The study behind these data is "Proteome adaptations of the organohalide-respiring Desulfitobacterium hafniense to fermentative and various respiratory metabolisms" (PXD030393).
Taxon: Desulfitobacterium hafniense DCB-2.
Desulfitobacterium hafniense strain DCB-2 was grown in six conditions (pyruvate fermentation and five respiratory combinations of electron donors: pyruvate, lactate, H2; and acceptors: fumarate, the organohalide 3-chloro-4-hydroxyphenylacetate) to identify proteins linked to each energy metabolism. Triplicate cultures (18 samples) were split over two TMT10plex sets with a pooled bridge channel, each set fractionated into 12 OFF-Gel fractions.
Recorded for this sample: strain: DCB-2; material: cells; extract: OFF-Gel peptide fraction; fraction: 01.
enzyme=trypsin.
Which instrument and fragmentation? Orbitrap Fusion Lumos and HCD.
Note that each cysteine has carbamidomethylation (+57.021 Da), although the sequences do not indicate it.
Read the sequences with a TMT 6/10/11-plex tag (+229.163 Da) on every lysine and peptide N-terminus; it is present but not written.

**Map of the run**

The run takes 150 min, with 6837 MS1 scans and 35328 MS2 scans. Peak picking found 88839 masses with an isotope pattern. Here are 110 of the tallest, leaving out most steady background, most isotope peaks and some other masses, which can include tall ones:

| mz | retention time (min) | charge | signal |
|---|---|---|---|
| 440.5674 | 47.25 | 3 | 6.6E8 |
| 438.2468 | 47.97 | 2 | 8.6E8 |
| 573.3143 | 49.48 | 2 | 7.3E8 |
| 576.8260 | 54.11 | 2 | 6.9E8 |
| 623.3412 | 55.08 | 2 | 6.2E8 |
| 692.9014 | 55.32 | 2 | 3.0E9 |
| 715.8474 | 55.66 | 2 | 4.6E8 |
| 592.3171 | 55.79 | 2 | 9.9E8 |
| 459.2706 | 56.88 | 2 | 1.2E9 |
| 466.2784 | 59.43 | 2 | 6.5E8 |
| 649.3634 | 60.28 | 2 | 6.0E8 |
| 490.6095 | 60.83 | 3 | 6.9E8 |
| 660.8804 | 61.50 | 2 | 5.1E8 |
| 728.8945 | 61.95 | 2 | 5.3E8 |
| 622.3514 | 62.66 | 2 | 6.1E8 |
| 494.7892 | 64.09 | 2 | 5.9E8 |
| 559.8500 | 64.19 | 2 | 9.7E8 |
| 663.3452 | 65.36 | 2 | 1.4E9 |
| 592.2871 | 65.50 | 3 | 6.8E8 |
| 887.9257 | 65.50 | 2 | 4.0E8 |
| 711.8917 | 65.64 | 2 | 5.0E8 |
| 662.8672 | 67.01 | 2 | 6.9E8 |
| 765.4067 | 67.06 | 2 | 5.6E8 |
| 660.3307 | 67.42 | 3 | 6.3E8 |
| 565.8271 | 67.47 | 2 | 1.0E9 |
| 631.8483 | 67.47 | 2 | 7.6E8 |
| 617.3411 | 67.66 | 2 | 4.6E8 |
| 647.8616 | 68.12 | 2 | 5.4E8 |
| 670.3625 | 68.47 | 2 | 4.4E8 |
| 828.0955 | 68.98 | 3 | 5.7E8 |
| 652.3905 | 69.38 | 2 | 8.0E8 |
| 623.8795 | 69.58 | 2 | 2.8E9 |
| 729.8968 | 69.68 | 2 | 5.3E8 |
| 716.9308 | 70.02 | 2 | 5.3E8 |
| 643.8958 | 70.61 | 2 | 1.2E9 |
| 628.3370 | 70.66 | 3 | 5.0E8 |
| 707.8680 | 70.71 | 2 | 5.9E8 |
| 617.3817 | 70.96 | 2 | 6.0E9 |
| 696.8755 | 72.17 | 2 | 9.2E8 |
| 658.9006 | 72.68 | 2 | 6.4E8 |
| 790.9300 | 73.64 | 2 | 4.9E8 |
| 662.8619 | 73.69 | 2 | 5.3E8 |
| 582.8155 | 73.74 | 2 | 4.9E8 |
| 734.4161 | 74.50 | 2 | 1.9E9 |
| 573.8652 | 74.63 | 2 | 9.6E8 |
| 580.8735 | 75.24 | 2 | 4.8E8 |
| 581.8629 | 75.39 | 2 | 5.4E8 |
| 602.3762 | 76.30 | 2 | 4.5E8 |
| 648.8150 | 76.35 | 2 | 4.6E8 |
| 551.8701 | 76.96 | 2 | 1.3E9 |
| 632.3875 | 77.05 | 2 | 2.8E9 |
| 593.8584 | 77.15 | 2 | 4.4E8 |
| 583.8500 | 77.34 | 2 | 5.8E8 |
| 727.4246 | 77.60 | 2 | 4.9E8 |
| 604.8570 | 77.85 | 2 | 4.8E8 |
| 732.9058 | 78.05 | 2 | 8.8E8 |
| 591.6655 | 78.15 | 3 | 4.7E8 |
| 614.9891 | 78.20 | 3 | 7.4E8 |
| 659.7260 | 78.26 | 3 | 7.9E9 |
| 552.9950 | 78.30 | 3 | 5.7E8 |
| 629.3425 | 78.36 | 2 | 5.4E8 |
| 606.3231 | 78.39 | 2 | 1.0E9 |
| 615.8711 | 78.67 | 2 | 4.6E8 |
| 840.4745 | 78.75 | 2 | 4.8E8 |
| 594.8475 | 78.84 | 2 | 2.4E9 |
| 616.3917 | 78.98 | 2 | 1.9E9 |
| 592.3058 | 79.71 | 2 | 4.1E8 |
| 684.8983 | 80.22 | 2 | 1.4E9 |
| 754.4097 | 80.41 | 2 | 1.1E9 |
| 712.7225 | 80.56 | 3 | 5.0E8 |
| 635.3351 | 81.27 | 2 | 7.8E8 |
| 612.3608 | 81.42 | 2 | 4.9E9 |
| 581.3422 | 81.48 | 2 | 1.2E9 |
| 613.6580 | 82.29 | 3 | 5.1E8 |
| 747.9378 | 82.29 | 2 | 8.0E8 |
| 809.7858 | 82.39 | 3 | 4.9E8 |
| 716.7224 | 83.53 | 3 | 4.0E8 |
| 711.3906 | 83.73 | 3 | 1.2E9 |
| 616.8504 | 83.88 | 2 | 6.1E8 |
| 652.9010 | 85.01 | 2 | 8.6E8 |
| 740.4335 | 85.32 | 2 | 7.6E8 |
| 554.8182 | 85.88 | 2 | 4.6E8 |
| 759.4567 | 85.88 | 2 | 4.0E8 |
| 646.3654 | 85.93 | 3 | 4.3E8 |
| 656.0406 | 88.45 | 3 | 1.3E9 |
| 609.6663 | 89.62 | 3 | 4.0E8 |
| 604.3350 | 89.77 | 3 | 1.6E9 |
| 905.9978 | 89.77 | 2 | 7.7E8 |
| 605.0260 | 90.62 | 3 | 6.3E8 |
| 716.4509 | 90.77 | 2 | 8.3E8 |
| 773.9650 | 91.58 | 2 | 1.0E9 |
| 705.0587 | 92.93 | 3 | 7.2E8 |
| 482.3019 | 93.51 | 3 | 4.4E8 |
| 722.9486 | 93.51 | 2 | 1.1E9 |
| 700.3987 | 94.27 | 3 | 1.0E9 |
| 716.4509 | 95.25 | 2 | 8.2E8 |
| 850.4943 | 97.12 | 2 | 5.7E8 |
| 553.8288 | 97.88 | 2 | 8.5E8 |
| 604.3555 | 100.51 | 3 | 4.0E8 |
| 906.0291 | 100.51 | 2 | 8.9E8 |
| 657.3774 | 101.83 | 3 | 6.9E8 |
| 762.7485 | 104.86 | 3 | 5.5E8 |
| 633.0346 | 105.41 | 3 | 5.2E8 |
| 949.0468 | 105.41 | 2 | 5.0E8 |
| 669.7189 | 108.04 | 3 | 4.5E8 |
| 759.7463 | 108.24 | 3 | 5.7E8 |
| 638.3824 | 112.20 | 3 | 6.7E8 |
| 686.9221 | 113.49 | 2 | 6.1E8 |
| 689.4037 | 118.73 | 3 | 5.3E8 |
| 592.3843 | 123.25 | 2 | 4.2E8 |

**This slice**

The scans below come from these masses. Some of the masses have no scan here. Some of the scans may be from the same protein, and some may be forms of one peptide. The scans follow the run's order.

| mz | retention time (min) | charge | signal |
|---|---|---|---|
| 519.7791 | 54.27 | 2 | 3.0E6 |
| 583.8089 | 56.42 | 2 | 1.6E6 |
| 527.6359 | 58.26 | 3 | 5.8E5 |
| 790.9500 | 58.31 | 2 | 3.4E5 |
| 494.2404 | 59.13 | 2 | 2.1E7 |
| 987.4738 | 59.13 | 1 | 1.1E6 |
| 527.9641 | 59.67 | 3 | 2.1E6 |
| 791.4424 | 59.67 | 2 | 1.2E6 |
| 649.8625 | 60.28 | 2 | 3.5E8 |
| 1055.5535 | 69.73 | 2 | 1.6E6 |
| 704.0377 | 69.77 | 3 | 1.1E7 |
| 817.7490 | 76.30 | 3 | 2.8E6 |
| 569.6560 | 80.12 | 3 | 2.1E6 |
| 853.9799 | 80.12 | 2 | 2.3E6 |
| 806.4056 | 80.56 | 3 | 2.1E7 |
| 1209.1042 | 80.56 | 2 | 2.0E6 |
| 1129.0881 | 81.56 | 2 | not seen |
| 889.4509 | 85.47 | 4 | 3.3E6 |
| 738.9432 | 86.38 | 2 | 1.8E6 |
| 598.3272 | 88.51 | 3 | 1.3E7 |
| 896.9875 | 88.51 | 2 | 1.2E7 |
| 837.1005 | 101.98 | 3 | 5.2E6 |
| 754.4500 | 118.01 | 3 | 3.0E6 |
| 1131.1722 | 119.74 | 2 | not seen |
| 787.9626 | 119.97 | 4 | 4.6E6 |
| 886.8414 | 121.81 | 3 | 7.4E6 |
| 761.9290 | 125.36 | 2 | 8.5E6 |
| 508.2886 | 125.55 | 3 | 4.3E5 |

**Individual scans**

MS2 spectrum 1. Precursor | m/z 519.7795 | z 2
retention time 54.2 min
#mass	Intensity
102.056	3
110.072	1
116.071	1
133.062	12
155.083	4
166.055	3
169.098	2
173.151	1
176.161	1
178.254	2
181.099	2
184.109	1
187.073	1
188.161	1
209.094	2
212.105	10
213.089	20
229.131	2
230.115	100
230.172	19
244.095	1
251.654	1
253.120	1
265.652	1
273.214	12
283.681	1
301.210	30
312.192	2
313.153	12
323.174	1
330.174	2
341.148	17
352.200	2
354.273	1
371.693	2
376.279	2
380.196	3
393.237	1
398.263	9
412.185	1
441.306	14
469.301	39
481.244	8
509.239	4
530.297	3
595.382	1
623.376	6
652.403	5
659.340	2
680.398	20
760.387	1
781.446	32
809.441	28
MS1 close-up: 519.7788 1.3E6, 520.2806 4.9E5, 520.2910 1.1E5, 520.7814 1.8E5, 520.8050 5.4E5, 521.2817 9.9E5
Peptide candidates:
* APAPGGEPN	99%
From: Extracellular ligand-binding receptor (Dhaf_4926, B8G0I4)
Fragment matches: 133.062 (y1); 230.115 (y2); 301.210 (b1); 398.263 (b2); 469.301 (b3); 623.376 (b5); 680.398 (b6); 809.441 (b7); 212.105 (y2-H2O); 213.089 (y2-NH3); 341.148 (y3-H2O); 273.214 (a1); 441.306 (a3); 595.382 (a5); 652.403 (a6); 781.446 (a7); 155.083 (int(PG)); 169.098 (int(PA)); 187.073 (int(GE)); 244.095 (int(GGE)); 323.174 (int(PAPG)); 380.196 (int(PAPGG)); 509.239 (int(PAPGGE)); 102.056 (immonium E); 230.172 (tag ion)

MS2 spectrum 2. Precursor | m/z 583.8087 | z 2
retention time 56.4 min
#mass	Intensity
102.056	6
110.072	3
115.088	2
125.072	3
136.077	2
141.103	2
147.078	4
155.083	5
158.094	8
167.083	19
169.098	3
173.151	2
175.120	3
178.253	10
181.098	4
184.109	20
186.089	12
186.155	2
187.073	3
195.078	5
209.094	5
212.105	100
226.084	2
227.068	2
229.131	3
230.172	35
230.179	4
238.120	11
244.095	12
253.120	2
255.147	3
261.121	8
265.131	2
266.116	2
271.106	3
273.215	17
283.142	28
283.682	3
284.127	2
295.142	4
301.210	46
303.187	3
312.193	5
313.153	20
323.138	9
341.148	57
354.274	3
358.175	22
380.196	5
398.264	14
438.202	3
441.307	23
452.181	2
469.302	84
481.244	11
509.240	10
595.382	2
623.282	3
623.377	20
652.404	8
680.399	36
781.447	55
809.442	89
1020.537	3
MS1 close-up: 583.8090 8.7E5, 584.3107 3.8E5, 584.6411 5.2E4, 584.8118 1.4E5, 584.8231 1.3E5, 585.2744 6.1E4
Against scan 1, this peptide measures about 128.06 Da heavier. The peaks in common include that scan's b1, b2, b3, b5, b6 and b7. Shifted by that mass: scan 1's y1 to 261.121 (y3 here), y2 to 358.175 (y4 here).
Peptide candidates:
* APAPGGEPNAG	99%
From: Extracellular ligand-binding receptor (Dhaf_4926, B8G0I4)
Fragment matches: 147.078 (y2); 261.121 (y3); 358.175 (y4); 301.210 (b1); 398.264 (b2); 469.302 (b3); 623.377 (b5); 680.399 (b6); 809.442 (b7); 1020.537 (b9); 244.095 (y3-NH3); 341.148 (y4-NH3); 273.215 (a1); 441.307 (a3); 595.382 (a5); 652.404 (a6); 781.447 (a7); 141.103 (int(PA-CO)); 155.083 (int(PG)); 158.094 (int(NA-CO)); 169.098 (int(PA)); 184.109 (int(PN-CO)); 186.089 (int(NA)); 187.073 (int(GE)); 212.105 (int(PN)); 266.116 (int(GEP-H2O)); 283.142 (int(PNA)); 284.127 (int(GEP)); 380.196 (int(PAPGG)); 438.202 (int(PGGEP)); 509.240 (int(PAPGGE)); 102.056 (immonium E); 230.172 (tag ion)

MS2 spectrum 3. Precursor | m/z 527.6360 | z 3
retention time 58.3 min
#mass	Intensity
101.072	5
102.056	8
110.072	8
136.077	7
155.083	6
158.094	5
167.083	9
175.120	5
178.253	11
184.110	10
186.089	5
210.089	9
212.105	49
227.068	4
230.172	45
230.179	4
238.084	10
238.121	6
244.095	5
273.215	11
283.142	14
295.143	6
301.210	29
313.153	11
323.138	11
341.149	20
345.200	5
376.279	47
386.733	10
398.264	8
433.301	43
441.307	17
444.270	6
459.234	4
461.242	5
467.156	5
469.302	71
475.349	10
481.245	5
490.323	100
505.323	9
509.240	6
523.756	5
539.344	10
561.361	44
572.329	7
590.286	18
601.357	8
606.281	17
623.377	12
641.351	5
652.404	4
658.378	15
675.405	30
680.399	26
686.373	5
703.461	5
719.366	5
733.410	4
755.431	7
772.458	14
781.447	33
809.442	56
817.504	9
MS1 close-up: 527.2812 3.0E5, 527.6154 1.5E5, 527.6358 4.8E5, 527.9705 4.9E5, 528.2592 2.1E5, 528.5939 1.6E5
Against scan 2, this peptide measures about 414.28 Da heavier. Recurring here: that scan's b1, b2, b3, b5, b6 and b7. Shifted by that mass: scan 2's y2 to 561.361 (y4 here), y3 to 675.405 (y5 here), y4 to 772.458 (y6 here).
Peptide candidates:
* APAPGGEPNAGGK	99%
From: Extracellular ligand-binding receptor (Dhaf_4926, B8G0I4)
Fragment matches: 376.279 (y1); 433.301 (y2); 490.323 (y3); 561.361 (y4); 675.405 (y5); 772.458 (y6); 386.733 (y6²⁺); 301.210 (b1); 398.264 (b2); 469.302 (b3); 623.377 (b5); 680.399 (b6); 809.442 (b7); 658.378 (y5-NH3); 755.431 (y6-NH3); 273.215 (a1); 441.307 (a3); 652.404 (a6); 781.447 (a7); 155.083 (int(PG)); 158.094 (int(NA-CO)); 184.110 (int(PN-CO)); 186.089 (int(NA)); 212.105 (int(PN)); 244.095 (int(GGE)); 283.142 (int(PNA)); 323.138 (int(EPN-H2O)); 341.149 (int(EPN)); 509.240 (int(PAPGGE)); 102.056 (immonium E); 230.172 (tag ion)

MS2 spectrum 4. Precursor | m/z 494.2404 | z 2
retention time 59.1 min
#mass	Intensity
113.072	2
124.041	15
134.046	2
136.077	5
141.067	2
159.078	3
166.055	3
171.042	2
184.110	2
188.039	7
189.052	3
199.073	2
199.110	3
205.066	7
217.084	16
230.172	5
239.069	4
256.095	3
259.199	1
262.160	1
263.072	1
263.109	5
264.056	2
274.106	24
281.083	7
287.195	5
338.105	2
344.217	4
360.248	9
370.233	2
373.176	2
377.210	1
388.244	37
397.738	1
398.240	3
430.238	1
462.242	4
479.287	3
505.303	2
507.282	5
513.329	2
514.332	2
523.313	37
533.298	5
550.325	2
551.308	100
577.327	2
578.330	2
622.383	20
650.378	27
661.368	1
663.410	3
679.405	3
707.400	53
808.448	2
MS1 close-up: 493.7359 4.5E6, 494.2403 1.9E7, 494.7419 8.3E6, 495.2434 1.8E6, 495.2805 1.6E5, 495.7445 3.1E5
Peptide candidates:
* GTYVGM[+15.9949]D	99%
From: Extracellular ligand-binding receptor (Dhaf_4926, B8G0I4)
Fragment matches: 134.046 (y1); 281.083 (y2); 338.105 (y3); 287.195 (b1); 388.244 (b2); 551.308 (b3); 650.378 (b4); 707.400 (b5); 217.084 (y2-CH4SO); 263.072 (y2-H2O); 274.106 (y3-CH4SO); 373.176 (y4-CH4SO); 370.233 (b2-H2O); 533.298 (b3-H2O); 259.199 (a1); 360.248 (a2); 523.313 (a3); 622.383 (a4); 679.405 (a5); 462.242 (prec-CH4SO²⁺); 205.066 (int(GM[+15.9949])); 136.077 (immonium Y); 230.172 (tag ion)

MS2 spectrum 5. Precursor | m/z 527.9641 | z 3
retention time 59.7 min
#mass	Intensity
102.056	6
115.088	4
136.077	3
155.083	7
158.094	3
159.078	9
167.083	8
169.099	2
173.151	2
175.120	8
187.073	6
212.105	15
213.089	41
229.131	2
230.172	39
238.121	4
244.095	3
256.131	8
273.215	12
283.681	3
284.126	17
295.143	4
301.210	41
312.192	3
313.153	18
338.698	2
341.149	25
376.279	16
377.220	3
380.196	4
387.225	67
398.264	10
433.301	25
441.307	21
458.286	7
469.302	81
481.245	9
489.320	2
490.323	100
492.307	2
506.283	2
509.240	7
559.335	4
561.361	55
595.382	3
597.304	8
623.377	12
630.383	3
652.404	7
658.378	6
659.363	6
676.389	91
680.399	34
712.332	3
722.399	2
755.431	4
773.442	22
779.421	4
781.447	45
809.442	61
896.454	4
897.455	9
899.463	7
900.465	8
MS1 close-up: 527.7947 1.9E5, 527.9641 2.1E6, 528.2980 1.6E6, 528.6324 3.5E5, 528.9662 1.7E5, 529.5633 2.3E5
Against scan 3, the neutral mass is about 0.98 Da heavier. Shared peaks include that scan's b3, b5, b6, b7, y1, y2, y3 and y4. Moved by the same mass, divided by the ion's charge: scan 3's y5 to 676.389, y6 to 773.442, y6²⁺ to 387.225.
Peptide candidates:
* APAPGGEPN[+0.9840]AGGK	99%
From: Extracellular ligand-binding receptor (Dhaf_4926, B8G0I4)
Fragment matches: 376.279 (y1); 433.301 (y2); 490.323 (y3); 561.361 (y4); 676.389 (y5); 338.698 (y5²⁺); 773.442 (y6); 387.225 (y6²⁺); 301.210 (b1); 398.264 (b2); 469.302 (b3); 623.377 (b5); 680.399 (b6); 809.442 (b7); 659.363 (y5-NH3); 273.215 (a1); 441.307 (a3); 595.382 (a5); 652.404 (a6); 781.447 (a7); 155.083 (int(PG)); 159.078 (int(GE-CO)); 169.099 (int(PA)); 187.073 (int(GE)); 212.105 (int(PGG)); 213.089 (int(PN[+0.9840])); 244.095 (int(GGE)); 284.126 (int(GEP)); 341.149 (int(PGGE)); 380.196 (int(PAPGG)); 509.240 (int(PAPGGE)); 102.056 (immonium E); 230.172 (tag ion)

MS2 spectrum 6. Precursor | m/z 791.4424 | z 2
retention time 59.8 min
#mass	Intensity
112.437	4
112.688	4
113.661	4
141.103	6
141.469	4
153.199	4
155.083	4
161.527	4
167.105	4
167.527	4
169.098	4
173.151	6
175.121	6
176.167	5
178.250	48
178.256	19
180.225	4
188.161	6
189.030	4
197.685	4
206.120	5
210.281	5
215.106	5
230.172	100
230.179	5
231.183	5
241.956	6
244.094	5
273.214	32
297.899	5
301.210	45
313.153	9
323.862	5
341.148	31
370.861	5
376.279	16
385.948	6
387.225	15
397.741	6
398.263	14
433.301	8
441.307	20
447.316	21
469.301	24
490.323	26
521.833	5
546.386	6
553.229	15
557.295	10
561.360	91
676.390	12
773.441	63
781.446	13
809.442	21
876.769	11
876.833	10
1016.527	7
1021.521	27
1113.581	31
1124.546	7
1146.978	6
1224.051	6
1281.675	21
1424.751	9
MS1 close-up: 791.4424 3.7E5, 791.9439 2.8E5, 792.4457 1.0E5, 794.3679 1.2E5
Same neutral mass as scan 5, in a different charge state and at about the same time. Recurring here: scan 5's b7, y1, y2, y3, y4, y5, y6 and y6²⁺.
Peptide candidates:
* APAPGGEPN[+0.9840]AGGK	99%
From: Extracellular ligand-binding receptor (Dhaf_4926, B8G0I4)
Fragment matches: 376.279 (y1); 433.301 (y2); 490.323 (y3); 561.360 (y4); 676.390 (y5); 773.441 (y6); 387.225 (y6²⁺); 1016.527 (y9); 1113.581 (y10); 557.295 (y10²⁺); 1281.675 (y12); 301.210 (b1); 398.263 (b2); 469.301 (b3); 809.442 (b7); 1021.521 (b9); 273.214 (a1); 441.307 (a3); 781.446 (a7); 141.103 (int(PA-CO)); 155.083 (int(PG)); 169.098 (int(PA)); 244.094 (int(GGE)); 341.148 (int(PGGE)); 553.229 (int(PGGEPN[+0.9840])); 230.172 (tag ion)

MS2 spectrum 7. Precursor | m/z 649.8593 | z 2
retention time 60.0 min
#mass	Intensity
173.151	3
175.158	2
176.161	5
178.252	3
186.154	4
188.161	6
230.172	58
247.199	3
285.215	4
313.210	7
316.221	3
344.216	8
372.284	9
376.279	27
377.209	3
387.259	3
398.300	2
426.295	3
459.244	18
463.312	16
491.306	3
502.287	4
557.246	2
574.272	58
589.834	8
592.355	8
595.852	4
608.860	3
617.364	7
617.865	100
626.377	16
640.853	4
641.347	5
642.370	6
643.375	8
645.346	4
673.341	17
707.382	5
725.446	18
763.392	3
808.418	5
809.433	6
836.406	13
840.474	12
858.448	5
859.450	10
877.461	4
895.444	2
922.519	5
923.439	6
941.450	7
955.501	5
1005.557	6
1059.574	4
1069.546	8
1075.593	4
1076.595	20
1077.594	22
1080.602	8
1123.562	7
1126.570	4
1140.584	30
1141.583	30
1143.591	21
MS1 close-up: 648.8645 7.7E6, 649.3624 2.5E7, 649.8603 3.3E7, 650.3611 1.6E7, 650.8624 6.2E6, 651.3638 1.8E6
Peptide candidates:
* NDDVYSK	99%
From: Extracellular ligand-binding receptor (Dhaf_4926, B8G0I4)
Fragment matches: 376.279 (y1); 463.312 (y2); 626.377 (y3); 725.446 (y4); 840.474 (y5); 955.501 (y6); 344.216 (b1); 459.244 (b2); 574.272 (b3); 673.341 (b4); 836.406 (b5); 923.439 (b6); 557.246 (b3-NH3); 316.221 (a1); 645.346 (a4); 895.444 (a6); 640.853 (prec-H2O²⁺); 641.347 (prec-NH3²⁺); 230.172 (tag ion)

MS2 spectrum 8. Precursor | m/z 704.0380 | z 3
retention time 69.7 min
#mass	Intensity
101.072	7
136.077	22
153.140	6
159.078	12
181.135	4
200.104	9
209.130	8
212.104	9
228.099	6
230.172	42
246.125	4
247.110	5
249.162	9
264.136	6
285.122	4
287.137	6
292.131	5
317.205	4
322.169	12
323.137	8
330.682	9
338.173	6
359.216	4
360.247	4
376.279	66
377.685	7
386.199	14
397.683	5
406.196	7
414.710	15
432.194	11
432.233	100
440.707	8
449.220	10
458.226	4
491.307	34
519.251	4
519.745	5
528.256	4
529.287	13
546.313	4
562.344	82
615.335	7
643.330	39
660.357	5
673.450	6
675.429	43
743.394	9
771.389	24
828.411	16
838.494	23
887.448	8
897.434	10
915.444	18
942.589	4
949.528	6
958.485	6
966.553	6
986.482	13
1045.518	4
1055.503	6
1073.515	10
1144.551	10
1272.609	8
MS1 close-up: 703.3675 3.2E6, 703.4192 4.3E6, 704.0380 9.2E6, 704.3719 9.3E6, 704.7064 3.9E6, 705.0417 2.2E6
Peptide candidates:
* SDPNQGSASAQYIADK	99%
From: Extracellular ligand-binding receptor (Dhaf_4926, B8G0I4)
Fragment matches: 376.279 (y1); 491.307 (y2); 562.344 (y3); 675.429 (y4); 838.494 (y5); 966.553 (y6); 317.205 (b1); 432.233 (b2); 529.287 (b3); 643.330 (b4); 771.389 (b5); 828.411 (b6); 915.444 (b7); 986.482 (b8); 1073.515 (b9); 1144.551 (b10); 1272.609 (b11); 949.528 (y6-NH3); 897.434 (b7-H2O); 1055.503 (b9-H2O); 615.335 (a4); 743.394 (a5); 887.448 (a7); 958.485 (a8); 1045.518 (a9); 159.078 (int(SA)); 200.104 (int(AQ)); 212.104 (int(PN)); 264.136 (int(QY-CO)); 287.137 (int(SAQ)); 292.131 (int(QY)); 101.072 (immonium Q); 136.077 (immonium Y); 230.172 (tag ion)

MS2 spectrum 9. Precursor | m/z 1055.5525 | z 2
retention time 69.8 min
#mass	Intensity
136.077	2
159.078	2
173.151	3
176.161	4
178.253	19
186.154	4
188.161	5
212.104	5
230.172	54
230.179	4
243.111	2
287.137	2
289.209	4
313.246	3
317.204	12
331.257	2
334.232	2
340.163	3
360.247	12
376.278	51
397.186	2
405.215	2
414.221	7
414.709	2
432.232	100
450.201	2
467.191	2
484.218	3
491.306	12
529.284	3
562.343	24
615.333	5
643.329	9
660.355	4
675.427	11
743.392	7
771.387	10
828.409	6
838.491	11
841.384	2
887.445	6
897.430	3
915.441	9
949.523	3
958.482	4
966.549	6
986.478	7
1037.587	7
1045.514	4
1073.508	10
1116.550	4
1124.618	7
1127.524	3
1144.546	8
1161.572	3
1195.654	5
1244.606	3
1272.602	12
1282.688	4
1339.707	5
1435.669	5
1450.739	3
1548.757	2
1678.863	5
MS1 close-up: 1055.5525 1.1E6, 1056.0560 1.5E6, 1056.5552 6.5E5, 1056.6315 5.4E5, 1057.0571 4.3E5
The same neutral mass as scan 8, in a different charge state and at about the same time. The peaks in common include scan 8's b10, b11, y1, y2, y3, y4, y5 and y6.
Peptide candidates:
* SDPNQGSASAQYIADK	99%
From: Extracellular ligand-binding receptor (Dhaf_4926, B8G0I4)
Fragment matches: 376.278 (y1); 491.306 (y2); 562.343 (y3); 675.427 (y4); 838.491 (y5); 966.549 (y6); 1037.587 (y7); 1124.618 (y8); 1195.654 (y9); 1282.688 (y10); 1339.707 (y11); 1678.863 (y14); 317.204 (b1); 432.232 (b2); 529.284 (b3); 643.329 (b4); 771.387 (b5); 828.409 (b6); 915.441 (b7); 986.478 (b8); 1073.508 (b9); 1144.546 (b10); 1272.602 (b11); 1435.669 (b12); 1548.757 (b13); 949.523 (y6-NH3); 1450.739 (y12-NH3); 414.221 (b2-H2O); 1127.524 (b10-NH3); 289.209 (a1); 615.333 (a4); 743.392 (a5); 887.445 (a7); 958.482 (a8); 1045.514 (a9); 1116.550 (a10); 1244.606 (a11); 159.078 (int(SA)); 212.104 (int(PN)); 243.111 (int(NQ)); 287.137 (int(SAQ)); 340.163 (int(PNQ)); 397.186 (int(PNQG)); 405.215 (int(QYI)); 450.201 (int(SAQY)); 484.218 (int(PNQGS)); 136.077 (immonium Y); 230.172 (tag ion)

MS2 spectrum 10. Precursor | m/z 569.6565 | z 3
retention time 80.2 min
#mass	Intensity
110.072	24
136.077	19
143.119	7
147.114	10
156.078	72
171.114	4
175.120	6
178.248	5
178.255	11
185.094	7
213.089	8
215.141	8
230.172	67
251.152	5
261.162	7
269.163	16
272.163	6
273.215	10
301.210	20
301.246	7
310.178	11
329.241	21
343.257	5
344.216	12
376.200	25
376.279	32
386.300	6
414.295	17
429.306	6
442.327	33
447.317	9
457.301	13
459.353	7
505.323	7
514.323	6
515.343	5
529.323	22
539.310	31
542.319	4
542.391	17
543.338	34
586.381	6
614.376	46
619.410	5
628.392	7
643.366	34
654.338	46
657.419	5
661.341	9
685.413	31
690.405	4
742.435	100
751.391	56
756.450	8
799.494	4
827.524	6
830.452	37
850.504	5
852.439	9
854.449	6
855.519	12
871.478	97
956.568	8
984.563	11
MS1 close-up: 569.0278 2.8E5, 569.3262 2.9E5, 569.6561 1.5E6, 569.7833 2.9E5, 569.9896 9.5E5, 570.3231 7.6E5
Peptide candidates:
* AIEAAGITPDM[+31.9898]K	90%
From: Extracellular ligand-binding receptor (Dhaf_4926, B8G0I4)
Fragment matches: 376.279 (y1); 539.310 (y2); 654.338 (y3); 751.391 (y4); 376.200 (y4²⁺); 852.439 (y5); 301.210 (b1); 414.295 (b2); 543.338 (b3); 614.376 (b4); 685.413 (b5); 742.435 (b6); 855.519 (b7); 956.568 (b8); 273.215 (a1); 386.300 (a2); 515.343 (a3); 586.381 (a4); 657.419 (a5); 827.524 (a7); 143.119 (int(GI-CO)); 171.114 (int(GI)); 185.094 (int(PD-CO)); 213.089 (int(PD)); 215.141 (int(IT)); 272.163 (int(GIT)); 230.172 (tag ion)

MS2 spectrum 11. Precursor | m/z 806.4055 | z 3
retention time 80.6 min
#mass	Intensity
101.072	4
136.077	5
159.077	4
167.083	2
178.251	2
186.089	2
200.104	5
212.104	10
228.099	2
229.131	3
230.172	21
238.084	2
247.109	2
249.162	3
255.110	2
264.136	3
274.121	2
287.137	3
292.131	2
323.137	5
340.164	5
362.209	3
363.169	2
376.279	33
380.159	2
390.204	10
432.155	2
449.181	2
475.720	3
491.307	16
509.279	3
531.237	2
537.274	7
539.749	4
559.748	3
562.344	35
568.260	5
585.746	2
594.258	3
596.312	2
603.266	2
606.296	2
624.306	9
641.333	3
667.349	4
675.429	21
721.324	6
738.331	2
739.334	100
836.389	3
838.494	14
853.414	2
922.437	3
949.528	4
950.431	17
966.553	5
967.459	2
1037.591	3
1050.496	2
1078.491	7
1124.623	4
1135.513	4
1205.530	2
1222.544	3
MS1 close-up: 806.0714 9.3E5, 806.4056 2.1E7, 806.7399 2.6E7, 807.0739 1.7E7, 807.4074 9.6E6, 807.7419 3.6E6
Against scan 8, this peptide measures about 307.10 Da heavier. The peaks in common include scan 8's y1, y2, y3, y4, y5 and y6. Shifted by that mass: scan 8's b1 to 624.306 (b3 here), b2 to 739.334 (b4 here), b3 to 836.389 (b5 here), b4 to 950.431 (b6 here), b5 to 1078.491 (b7 here).
Peptide candidates:
* CFSDPNQGSASAQYIADK	99%
From: Extracellular ligand-binding receptor (Dhaf_4926, B8G0I4)
Fragment matches: 376.279 (y1); 491.307 (y2); 562.344 (y3); 675.429 (y4); 838.494 (y5); 966.553 (y6); 1037.591 (y7); 1124.623 (y8); 390.204 (b1); 537.274 (b2); 624.306 (b3); 739.334 (b4); 836.389 (b5); 950.431 (b6); 1078.491 (b7); 1135.513 (b8); 1222.544 (b9); 949.528 (y6-NH3); 606.296 (b3-H2O); 721.324 (b4-H2O); 1205.530 (b9-NH3); 362.209 (a1); 509.279 (a2); 596.312 (a3); 922.437 (a6); 1050.496 (a7); 159.077 (int(SA)); 186.089 (int(QG)); 200.104 (int(AQ)); 212.104 (int(PN)); 264.136 (int(QY-CO)); 287.137 (int(SAQ)); 292.131 (int(QY)); 340.164 (int(PNQ)); 363.169 (int(AQY)); 101.072 (immonium Q); 136.077 (immonium Y); 230.172 (tag ion)

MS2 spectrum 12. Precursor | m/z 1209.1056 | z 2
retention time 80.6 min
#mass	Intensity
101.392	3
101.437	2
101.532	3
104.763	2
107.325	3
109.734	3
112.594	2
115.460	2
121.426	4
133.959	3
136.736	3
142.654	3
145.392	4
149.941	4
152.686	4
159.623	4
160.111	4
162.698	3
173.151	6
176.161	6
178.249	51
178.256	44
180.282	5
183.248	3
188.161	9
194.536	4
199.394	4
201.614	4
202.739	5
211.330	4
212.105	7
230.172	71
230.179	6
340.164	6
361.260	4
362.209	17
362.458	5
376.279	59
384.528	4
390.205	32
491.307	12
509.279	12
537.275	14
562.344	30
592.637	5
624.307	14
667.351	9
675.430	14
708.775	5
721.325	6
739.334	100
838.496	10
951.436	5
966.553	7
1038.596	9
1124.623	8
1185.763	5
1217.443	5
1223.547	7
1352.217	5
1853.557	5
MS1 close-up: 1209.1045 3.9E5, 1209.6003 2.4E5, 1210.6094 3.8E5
Same neutral mass as scan 11, in a different charge state and at about the same time. The peaks in common include scan 11's b4, y1, y2, y3, y4, y5, y6 and y8.
Peptide candidates:
* CFSDPNQGSASAQYIADK	99%
From: Extracellular ligand-binding receptor (Dhaf_4926, B8G0I4)
Fragment matches: 376.279 (y1); 491.307 (y2); 562.344 (y3); 675.430 (y4); 838.496 (y5); 966.553 (y6); 1124.623 (y8); 390.205 (b1); 537.275 (b2); 624.307 (b3); 739.334 (b4); 721.325 (b4-H2O); 362.209 (a1); 509.279 (a2); 212.105 (int(PN)); 340.164 (int(PNQ)); 230.172 (tag ion)

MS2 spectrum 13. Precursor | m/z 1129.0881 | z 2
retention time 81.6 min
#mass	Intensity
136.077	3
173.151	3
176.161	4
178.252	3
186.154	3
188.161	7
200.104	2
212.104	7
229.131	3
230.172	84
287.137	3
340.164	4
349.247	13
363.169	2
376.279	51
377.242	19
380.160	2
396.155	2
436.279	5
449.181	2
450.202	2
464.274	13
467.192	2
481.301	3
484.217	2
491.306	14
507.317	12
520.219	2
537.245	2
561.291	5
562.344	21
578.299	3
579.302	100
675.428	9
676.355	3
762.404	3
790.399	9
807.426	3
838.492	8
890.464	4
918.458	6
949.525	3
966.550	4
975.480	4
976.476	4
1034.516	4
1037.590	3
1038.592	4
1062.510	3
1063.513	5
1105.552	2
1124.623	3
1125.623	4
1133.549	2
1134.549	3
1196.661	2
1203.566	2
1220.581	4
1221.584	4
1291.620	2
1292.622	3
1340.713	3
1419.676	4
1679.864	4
Compared with scan 8, the neutral mass is about 147.07 Da heavier. Recurring here: scan 8's y1, y2, y3, y4, y5 and y6. Moved by the same mass: that scan's b1 to 464.274 (b2 here), b2 to 579.302 (b3 here), b3 to 676.355 (b4 here), b4 to 790.399 (b5 here), b5 to 918.458 (b6 here).
Peptide candidates:
* FSDPNQGSASAQYIADK	99%
From: Extracellular ligand-binding receptor (Dhaf_4926, B8G0I4)
Fragment matches: 376.279 (y1); 491.306 (y2); 562.344 (y3); 675.428 (y4); 838.492 (y5); 966.550 (y6); 1037.590 (y7); 1124.623 (y8); 377.242 (b1); 464.274 (b2); 579.302 (b3); 676.355 (b4); 790.399 (b5); 918.458 (b6); 975.480 (b7); 1062.510 (b8); 1133.549 (b9); 1220.581 (b10); 1291.620 (b11); 1419.676 (b12); 949.525 (y6-NH3); 561.291 (b3-H2O); 1203.566 (b10-NH3); 349.247 (a1); 436.279 (a2); 762.404 (a5); 890.464 (a6); 1034.516 (a8); 1105.552 (a9); 200.104 (int(AQ)); 212.104 (int(PN)); 287.137 (int(SAQ)); 340.164 (int(PNQ)); 363.169 (int(AQY)); 450.202 (int(SAQY)); 484.217 (int(PNQGS)); 136.077 (immonium Y); 230.172 (tag ion); 976.476 (b7+i); 1125.623 (y8+i); 1221.584 (b10+i); 1292.622 (b11+i)

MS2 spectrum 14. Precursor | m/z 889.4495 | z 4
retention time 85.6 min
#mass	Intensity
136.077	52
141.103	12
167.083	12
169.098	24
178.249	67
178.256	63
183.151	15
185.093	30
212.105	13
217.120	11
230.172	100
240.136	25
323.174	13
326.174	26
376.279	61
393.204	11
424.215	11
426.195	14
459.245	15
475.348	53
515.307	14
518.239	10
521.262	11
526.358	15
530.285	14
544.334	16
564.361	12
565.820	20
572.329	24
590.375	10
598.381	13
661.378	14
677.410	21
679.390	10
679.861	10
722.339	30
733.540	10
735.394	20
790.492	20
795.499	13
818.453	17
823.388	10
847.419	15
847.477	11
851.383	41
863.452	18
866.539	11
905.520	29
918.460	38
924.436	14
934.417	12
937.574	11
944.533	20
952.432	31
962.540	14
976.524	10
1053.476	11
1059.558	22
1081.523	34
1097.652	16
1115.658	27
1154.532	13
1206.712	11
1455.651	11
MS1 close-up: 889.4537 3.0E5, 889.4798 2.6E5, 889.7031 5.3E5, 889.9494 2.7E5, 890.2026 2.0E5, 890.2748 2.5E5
Peptide candidates:
* DNIYQM[+15.9949]CFSDPNQGSASAQYIADKK	90%
From: Extracellular ligand-binding receptor (Dhaf_4926, B8G0I4)
Fragment matches: 376.279 (y1); 733.540 (y2); 598.381 (y6²⁺); 679.390 (y15³⁺); 459.245 (b2); 572.329 (b3); 735.394 (b4); 863.452 (b5); 1455.651 (b10-CH4SO); 544.334 (a3); 136.077 (immonium Y); 230.172 (tag ion)

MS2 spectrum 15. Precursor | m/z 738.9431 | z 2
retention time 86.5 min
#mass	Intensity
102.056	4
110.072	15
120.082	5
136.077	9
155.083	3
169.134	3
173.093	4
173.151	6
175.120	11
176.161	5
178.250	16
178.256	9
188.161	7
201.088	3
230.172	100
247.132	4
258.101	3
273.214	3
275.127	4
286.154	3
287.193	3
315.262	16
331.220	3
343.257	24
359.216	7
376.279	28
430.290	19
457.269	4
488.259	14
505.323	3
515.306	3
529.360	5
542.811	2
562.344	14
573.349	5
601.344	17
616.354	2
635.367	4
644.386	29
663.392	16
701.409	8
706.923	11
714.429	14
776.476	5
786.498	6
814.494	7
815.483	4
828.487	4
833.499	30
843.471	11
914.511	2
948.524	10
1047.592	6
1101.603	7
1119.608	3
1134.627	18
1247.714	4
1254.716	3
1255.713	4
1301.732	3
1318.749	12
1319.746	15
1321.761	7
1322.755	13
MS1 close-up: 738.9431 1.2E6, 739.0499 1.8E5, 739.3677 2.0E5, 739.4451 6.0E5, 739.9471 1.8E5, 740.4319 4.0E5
Peptide candidates:
* ISVDGLTGEK	99%
From: Extracellular ligand-binding receptor (Dhaf_4926, B8G0I4)
Fragment matches: 376.279 (y1); 505.323 (y2); 562.344 (y3); 663.392 (y4); 776.476 (y5); 833.499 (y6); 948.524 (y7); 1047.592 (y8); 1134.627 (y9); 343.257 (b1); 430.290 (b2); 529.360 (b3); 644.386 (b4); 701.409 (b5); 814.494 (b6); 1101.603 (b9); 815.483 (y6-H2O); 315.262 (a1); 786.498 (a6); 102.056 (immonium E); 230.172 (tag ion)

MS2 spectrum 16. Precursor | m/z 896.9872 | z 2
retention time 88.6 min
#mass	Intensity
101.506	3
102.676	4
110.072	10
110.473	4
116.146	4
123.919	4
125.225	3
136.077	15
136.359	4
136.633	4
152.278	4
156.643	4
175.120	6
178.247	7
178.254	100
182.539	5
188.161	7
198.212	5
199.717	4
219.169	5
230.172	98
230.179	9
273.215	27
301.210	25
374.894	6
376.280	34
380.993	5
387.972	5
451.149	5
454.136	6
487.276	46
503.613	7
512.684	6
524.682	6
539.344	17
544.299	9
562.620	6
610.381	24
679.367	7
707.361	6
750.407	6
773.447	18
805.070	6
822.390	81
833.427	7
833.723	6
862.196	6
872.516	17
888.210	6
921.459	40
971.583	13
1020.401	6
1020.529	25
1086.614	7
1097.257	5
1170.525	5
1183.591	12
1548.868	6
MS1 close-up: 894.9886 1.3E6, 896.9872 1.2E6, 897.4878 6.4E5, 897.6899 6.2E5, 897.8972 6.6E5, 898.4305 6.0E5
Peptide candidates:
* AADGYDVVYAYK	99%
From: Extracellular ligand-binding receptor (Dhaf_4926, B8G0I4)
Fragment matches: 376.280 (y1); 539.344 (y2); 610.381 (y3); 773.447 (y4); 872.516 (y5); 971.583 (y6); 1086.614 (y7); 301.210 (b1); 487.276 (b3); 544.299 (b4); 707.361 (b5); 822.390 (b6); 921.459 (b7); 1020.529 (b8); 1183.591 (b9); 273.215 (a1); 679.367 (a5); 451.149 (int(DGYD)); 136.077 (immonium Y); 230.172 (tag ion)

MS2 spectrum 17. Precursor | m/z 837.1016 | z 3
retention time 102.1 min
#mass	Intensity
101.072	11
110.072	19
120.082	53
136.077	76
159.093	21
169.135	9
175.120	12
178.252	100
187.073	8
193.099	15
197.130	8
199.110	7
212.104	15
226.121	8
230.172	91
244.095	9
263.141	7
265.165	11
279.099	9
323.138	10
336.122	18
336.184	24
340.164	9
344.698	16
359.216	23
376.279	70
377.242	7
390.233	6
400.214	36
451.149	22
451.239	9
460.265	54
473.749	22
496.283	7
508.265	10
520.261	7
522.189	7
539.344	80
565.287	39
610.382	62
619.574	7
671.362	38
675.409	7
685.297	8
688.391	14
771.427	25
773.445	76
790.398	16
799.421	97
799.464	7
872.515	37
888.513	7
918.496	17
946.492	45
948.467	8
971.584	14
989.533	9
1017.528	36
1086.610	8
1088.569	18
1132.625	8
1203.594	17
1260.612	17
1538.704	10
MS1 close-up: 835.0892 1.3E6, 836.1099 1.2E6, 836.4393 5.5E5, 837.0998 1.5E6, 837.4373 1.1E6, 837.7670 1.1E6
Compared with scan 16, the neutral mass is about 716.32 Da heavier. Shared peaks include scan 16's y1, y2, y3, y4, y5, y6 and y7. Moved by the same mass: scan 16's b1 to 1017.528 (b7 here), b3 to 1203.594 (b9 here), b4 to 1260.612 (b10 here), b6 to 1538.704 (b12 here).
Peptide candidates:
* ETPNQFAADGYDVVYAYK	99%
From: Extracellular ligand-binding receptor (Dhaf_4926, B8G0I4)
Fragment matches: 376.279 (y1); 539.344 (y2); 610.382 (y3); 773.445 (y4); 872.515 (y5); 971.584 (y6); 1086.610 (y7); 359.216 (b1); 460.265 (b2); 671.362 (b4); 799.421 (b5); 946.492 (b6); 1017.528 (b7); 1088.569 (b8); 1203.594 (b9); 1260.612 (b10); 1538.704 (b12); 771.427 (a5); 918.496 (a6); 989.533 (a7); 187.073 (int(AD)); 199.110 (int(TP)); 212.104 (int(PN)); 244.095 (int(ADG)); 263.141 (int(VY)); 279.099 (int(YD)); 336.122 (int(DGY)); 340.164 (int(PNQ)); 451.149 (int(DGYD)); 101.072 (immonium Q); 120.082 (immonium F); 136.077 (immonium Y); 230.172 (tag ion)

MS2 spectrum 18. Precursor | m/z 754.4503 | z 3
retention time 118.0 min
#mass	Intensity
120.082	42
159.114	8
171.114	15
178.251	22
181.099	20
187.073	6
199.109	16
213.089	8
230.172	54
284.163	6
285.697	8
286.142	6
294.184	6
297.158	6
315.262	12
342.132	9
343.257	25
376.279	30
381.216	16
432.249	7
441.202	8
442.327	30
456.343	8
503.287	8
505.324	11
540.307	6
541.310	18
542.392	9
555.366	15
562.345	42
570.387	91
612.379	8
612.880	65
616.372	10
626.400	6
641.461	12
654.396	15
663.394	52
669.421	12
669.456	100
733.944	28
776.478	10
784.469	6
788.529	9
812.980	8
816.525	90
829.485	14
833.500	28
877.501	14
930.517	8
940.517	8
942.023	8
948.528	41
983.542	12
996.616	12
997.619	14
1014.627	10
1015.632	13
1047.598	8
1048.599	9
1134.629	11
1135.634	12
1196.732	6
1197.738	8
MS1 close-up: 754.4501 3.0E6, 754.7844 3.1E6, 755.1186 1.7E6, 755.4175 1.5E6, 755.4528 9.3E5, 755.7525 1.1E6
Relative to scan 15, this peptide measures about 784.46 Da heavier. Recurring here: scan 15's y2, y3, y4, y5, y6, y7, y8 and y9.
Peptide candidates:
* LVQVFPTISVDGLTGEK	99%
From: Extracellular ligand-binding receptor (Dhaf_4926, B8G0I4)
Fragment matches: 376.279 (y1); 505.324 (y2); 562.345 (y3); 663.394 (y4); 776.478 (y5); 833.500 (y6); 948.528 (y7); 1047.598 (y8); 1134.629 (y9); 343.257 (b1); 442.327 (b2); 570.387 (b3); 669.456 (b4); 816.525 (b5); 1014.627 (b7); 930.517 (y7-H2O); 996.616 (b7-H2O); 1196.732 (b9-H2O); 315.262 (a1); 542.392 (a3); 641.461 (a4); 788.529 (a5); 171.114 (int(GL)); 181.099 (int(PT-H2O)); 187.073 (int(GE)); 199.109 (int(PT)); 286.142 (int(DGL)); 120.082 (immonium F); 230.172 (tag ion); 997.619 (b7-H2O+i); 1015.632 (b7+i); 1048.599 (y8+i); 1135.634 (y9+i); 1197.738 (b9-H2O+i)

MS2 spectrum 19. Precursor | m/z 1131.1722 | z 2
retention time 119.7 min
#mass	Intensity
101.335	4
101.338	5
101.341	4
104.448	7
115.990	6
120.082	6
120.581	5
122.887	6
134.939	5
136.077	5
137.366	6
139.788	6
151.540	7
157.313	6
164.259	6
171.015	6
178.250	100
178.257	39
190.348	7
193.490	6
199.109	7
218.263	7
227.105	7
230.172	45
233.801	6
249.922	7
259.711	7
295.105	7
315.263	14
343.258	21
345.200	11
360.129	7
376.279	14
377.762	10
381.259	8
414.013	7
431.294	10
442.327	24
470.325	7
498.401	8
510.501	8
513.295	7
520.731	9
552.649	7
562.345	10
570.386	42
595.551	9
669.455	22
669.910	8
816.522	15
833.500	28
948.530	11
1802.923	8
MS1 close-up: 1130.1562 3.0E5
The same neutral mass as scan 18, at another charge, but 2 min later. Shared peaks include scan 18's b2, b3, b4, b5, y1, y3, y6 and y7.
Peptide candidates:
* LVQVFPTISVDGLTGEK	99%
From: Extracellular ligand-binding receptor (Dhaf_4926, B8G0I4)
Fragment matches: 376.279 (y1); 562.345 (y3); 833.500 (y6); 948.530 (y7); 343.258 (b1); 442.327 (b2); 570.386 (b3); 669.455 (b4); 816.522 (b5); 315.263 (a1); 120.082 (immonium F); 230.172 (tag ion)

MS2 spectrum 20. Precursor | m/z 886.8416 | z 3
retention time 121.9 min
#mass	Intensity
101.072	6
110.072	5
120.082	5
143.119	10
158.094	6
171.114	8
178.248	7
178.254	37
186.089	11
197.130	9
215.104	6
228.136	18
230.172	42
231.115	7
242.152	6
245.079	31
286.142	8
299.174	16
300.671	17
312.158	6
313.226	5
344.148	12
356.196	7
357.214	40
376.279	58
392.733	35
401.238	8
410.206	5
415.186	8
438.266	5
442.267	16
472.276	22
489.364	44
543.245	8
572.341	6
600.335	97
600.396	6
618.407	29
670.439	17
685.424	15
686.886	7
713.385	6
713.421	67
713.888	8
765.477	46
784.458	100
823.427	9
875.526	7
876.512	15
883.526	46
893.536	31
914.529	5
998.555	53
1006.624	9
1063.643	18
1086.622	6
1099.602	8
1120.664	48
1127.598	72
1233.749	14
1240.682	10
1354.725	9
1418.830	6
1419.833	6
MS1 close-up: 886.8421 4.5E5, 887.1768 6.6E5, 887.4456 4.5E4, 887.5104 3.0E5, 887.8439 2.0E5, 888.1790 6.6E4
Peptide candidates:
* NGAQIAVDEINALGGIQFELK	99%
From: Extracellular ligand-binding receptor (Dhaf_4926, B8G0I4)
Fragment matches: 376.279 (y1); 489.364 (y2); 618.407 (y3); 765.477 (y4); 893.536 (y5); 1006.624 (y6); 1063.643 (y7); 1120.664 (y8); 1233.749 (y9); 1418.830 (y11); 401.238 (b2); 472.276 (b3); 600.335 (b4); 713.421 (b5); 784.458 (b6); 883.526 (b7); 998.555 (b8); 1127.598 (b9); 1240.682 (b10); 1354.725 (b11); 600.396 (y3-H2O); 875.526 (y5-H2O); 876.512 (y5-NH3); 438.266 (y5-H2O²⁺); 572.341 (a4); 685.424 (a5); 1099.602 (a9); 143.119 (int(AV-CO)); 158.094 (int(NA-CO)); 171.114 (int(AV)); 186.089 (int(NA)); 215.104 (int(VD)); 228.136 (int(IN)); 242.152 (int(QI)); 245.079 (int(DE)); 286.142 (int(AVD)); 299.174 (int(INA)); 344.148 (int(VDE)); 356.196 (int(NALG)); 415.186 (int(AVDE)); 101.072 (immonium Q); 120.082 (immonium F); 230.172 (tag ion); 1419.833 (y11+i)

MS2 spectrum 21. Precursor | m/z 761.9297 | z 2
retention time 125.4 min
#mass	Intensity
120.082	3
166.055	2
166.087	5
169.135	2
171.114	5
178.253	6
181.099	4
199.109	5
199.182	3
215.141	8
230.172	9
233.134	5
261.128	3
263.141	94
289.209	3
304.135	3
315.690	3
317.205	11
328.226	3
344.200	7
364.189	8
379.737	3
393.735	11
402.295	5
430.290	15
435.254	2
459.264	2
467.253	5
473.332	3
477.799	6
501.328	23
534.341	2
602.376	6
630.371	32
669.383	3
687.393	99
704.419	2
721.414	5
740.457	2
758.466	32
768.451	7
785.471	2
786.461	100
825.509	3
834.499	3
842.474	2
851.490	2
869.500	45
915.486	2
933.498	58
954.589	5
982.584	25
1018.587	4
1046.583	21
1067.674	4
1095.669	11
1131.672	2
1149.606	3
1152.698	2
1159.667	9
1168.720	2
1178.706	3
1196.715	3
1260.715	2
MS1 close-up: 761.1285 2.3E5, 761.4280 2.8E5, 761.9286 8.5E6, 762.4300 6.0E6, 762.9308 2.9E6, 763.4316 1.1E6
Peptide candidates:
* SLAEGVM[+15.9949]LLTPF	99%
From: Extracellular ligand-binding receptor (Dhaf_4926, B8G0I4)
Fragment matches: 166.087 (y1); 263.141 (y2); 364.189 (y3); 317.205 (b1); 430.290 (b2); 501.328 (b3); 630.371 (b4); 687.393 (b5); 786.461 (b6); 933.498 (b7); 1046.583 (b8); 1159.667 (b9); 1260.715 (b10); 459.264 (y4-H2O); 669.383 (b5-H2O); 768.451 (b6-H2O); 869.500 (b7-CH4SO); 915.486 (b7-H2O); 982.584 (b8-CH4SO); 1095.669 (b9-CH4SO); 1196.715 (b10-CH4SO); 289.209 (a1); 402.295 (a2); 473.332 (a3); 602.376 (a4); 758.466 (a6); 1018.587 (a8); 1131.672 (a9); 171.114 (int(TP-CO)); 181.099 (int(TP-H2O)); 199.109 (int(TP)); 215.141 (int(LT)); 233.134 (int(M[+15.9949]L-CO)); 261.128 (int(M[+15.9949]L)); 304.135 (int(GVM[+15.9949])); 328.226 (int(LLT)); 120.082 (immonium F); 230.172 (tag ion)

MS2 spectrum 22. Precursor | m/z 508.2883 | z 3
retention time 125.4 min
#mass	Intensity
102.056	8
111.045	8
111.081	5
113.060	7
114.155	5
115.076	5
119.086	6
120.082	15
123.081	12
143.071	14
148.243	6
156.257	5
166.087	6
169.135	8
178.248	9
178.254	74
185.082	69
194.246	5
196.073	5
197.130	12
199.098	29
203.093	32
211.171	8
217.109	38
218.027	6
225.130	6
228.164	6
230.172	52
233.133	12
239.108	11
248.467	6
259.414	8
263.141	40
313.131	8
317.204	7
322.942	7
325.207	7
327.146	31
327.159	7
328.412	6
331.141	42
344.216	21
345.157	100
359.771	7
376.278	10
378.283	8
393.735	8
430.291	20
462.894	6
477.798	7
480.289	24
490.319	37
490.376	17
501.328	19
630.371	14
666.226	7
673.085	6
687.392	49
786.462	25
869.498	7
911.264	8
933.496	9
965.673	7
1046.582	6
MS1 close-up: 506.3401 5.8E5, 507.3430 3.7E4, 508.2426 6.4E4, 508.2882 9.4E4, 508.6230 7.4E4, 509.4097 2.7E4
The same neutral mass as scan 21, at another charge and at about the same time. Recurring here: that scan's b3, b4, b5, b6, b7, b8, y1 and y2.
Peptide candidates:
* SLAEGVM[+15.9949]LLTPF	99%
From: Extracellular ligand-binding receptor (Dhaf_4926, B8G0I4)
Fragment matches: 166.087 (y1); 263.141 (y2); 317.204 (b1); 430.291 (b2); 501.328 (b3); 630.371 (b4); 687.392 (b5); 786.462 (b6); 933.496 (b7); 1046.582 (b8); 869.498 (b7-CH4SO); 102.056 (immonium E); 120.082 (immonium F); 230.172 (tag ion)

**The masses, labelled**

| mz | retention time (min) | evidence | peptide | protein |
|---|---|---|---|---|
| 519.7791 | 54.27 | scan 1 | APAPGGEPN | Extracellular ligand-binding receptor (B8G0I4) |
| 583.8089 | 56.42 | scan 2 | APAPGGEPNAG | Extracellular ligand-binding receptor (B8G0I4) |
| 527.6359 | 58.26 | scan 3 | APAPGGEPNAGGK | Extracellular ligand-binding receptor (B8G0I4) |
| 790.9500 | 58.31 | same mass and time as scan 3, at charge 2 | APAPGGEPNAGGK | Extracellular ligand-binding receptor (B8G0I4) |
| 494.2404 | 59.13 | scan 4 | GTYVGM[+15.9949]D | Extracellular ligand-binding receptor (B8G0I4) |
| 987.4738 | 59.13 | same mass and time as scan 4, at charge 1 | GTYVGM[+15.9949]D | Extracellular ligand-binding receptor (B8G0I4) |
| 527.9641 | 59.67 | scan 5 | APAPGGEPN[+0.9840]AGGK | Extracellular ligand-binding receptor (B8G0I4) |
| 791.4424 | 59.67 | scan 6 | APAPGGEPN[+0.9840]AGGK | Extracellular ligand-binding receptor (B8G0I4) |
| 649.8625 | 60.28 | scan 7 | NDDVYSK | Extracellular ligand-binding receptor (B8G0I4) |
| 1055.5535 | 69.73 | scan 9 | SDPNQGSASAQYIADK | Extracellular ligand-binding receptor (B8G0I4) |
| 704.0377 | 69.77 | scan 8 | SDPNQGSASAQYIADK | Extracellular ligand-binding receptor (B8G0I4) |
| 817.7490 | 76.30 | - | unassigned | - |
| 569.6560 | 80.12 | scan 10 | AIEAAGITPDM[+31.9898]K | Extracellular ligand-binding receptor (B8G0I4) |
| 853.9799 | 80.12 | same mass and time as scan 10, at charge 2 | AIEAAGITPDM[+31.9898]K | Extracellular ligand-binding receptor (B8G0I4) |
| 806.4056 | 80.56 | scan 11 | CFSDPNQGSASAQYIADK | Extracellular ligand-binding receptor (B8G0I4) |
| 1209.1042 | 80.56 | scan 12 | CFSDPNQGSASAQYIADK | Extracellular ligand-binding receptor (B8G0I4) |
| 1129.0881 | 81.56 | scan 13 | FSDPNQGSASAQYIADK | Extracellular ligand-binding receptor (B8G0I4) |
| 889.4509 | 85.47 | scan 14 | DNIYQM[+15.9949]CFSDPNQGSASAQYIADKK | Extracellular ligand-binding receptor (B8G0I4) |
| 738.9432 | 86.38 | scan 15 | ISVDGLTGEK | Extracellular ligand-binding receptor (B8G0I4) |
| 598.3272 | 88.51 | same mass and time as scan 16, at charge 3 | AADGYDVVYAYK | Extracellular ligand-binding receptor (B8G0I4) |
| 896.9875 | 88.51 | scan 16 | AADGYDVVYAYK | Extracellular ligand-binding receptor (B8G0I4) |
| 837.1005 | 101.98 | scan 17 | ETPNQFAADGYDVVYAYK | Extracellular ligand-binding receptor (B8G0I4) |
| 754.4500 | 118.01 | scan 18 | LVQVFPTISVDGLTGEK | Extracellular ligand-binding receptor (B8G0I4) |
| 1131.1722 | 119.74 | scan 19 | LVQVFPTISVDGLTGEK | Extracellular ligand-binding receptor (B8G0I4) |
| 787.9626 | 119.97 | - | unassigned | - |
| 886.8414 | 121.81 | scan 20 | NGAQIAVDEINALGGIQFELK | Extracellular ligand-binding receptor (B8G0I4) |
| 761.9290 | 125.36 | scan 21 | SLAEGVM[+15.9949]LLTPF | Extracellular ligand-binding receptor (B8G0I4) |
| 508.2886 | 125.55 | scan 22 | SLAEGVM[+15.9949]LLTPF | Extracellular ligand-binding receptor (B8G0I4) |

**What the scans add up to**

- Scans 1, 2, 3, 4, 5, 6, 7, 8, 9, 10, 11, 12, 13, 14, 15, 16, 17, 18, 19, 20, 21 and 22: 16 peptides of Extracellular ligand-binding receptor (Dhaf_4926, B8G0I4). These scans cover residues 27-39, 68-88, 152-176, 187-193, 282-293, 315-332, 334-345, 353-369 and 390-396 of its 396 residues.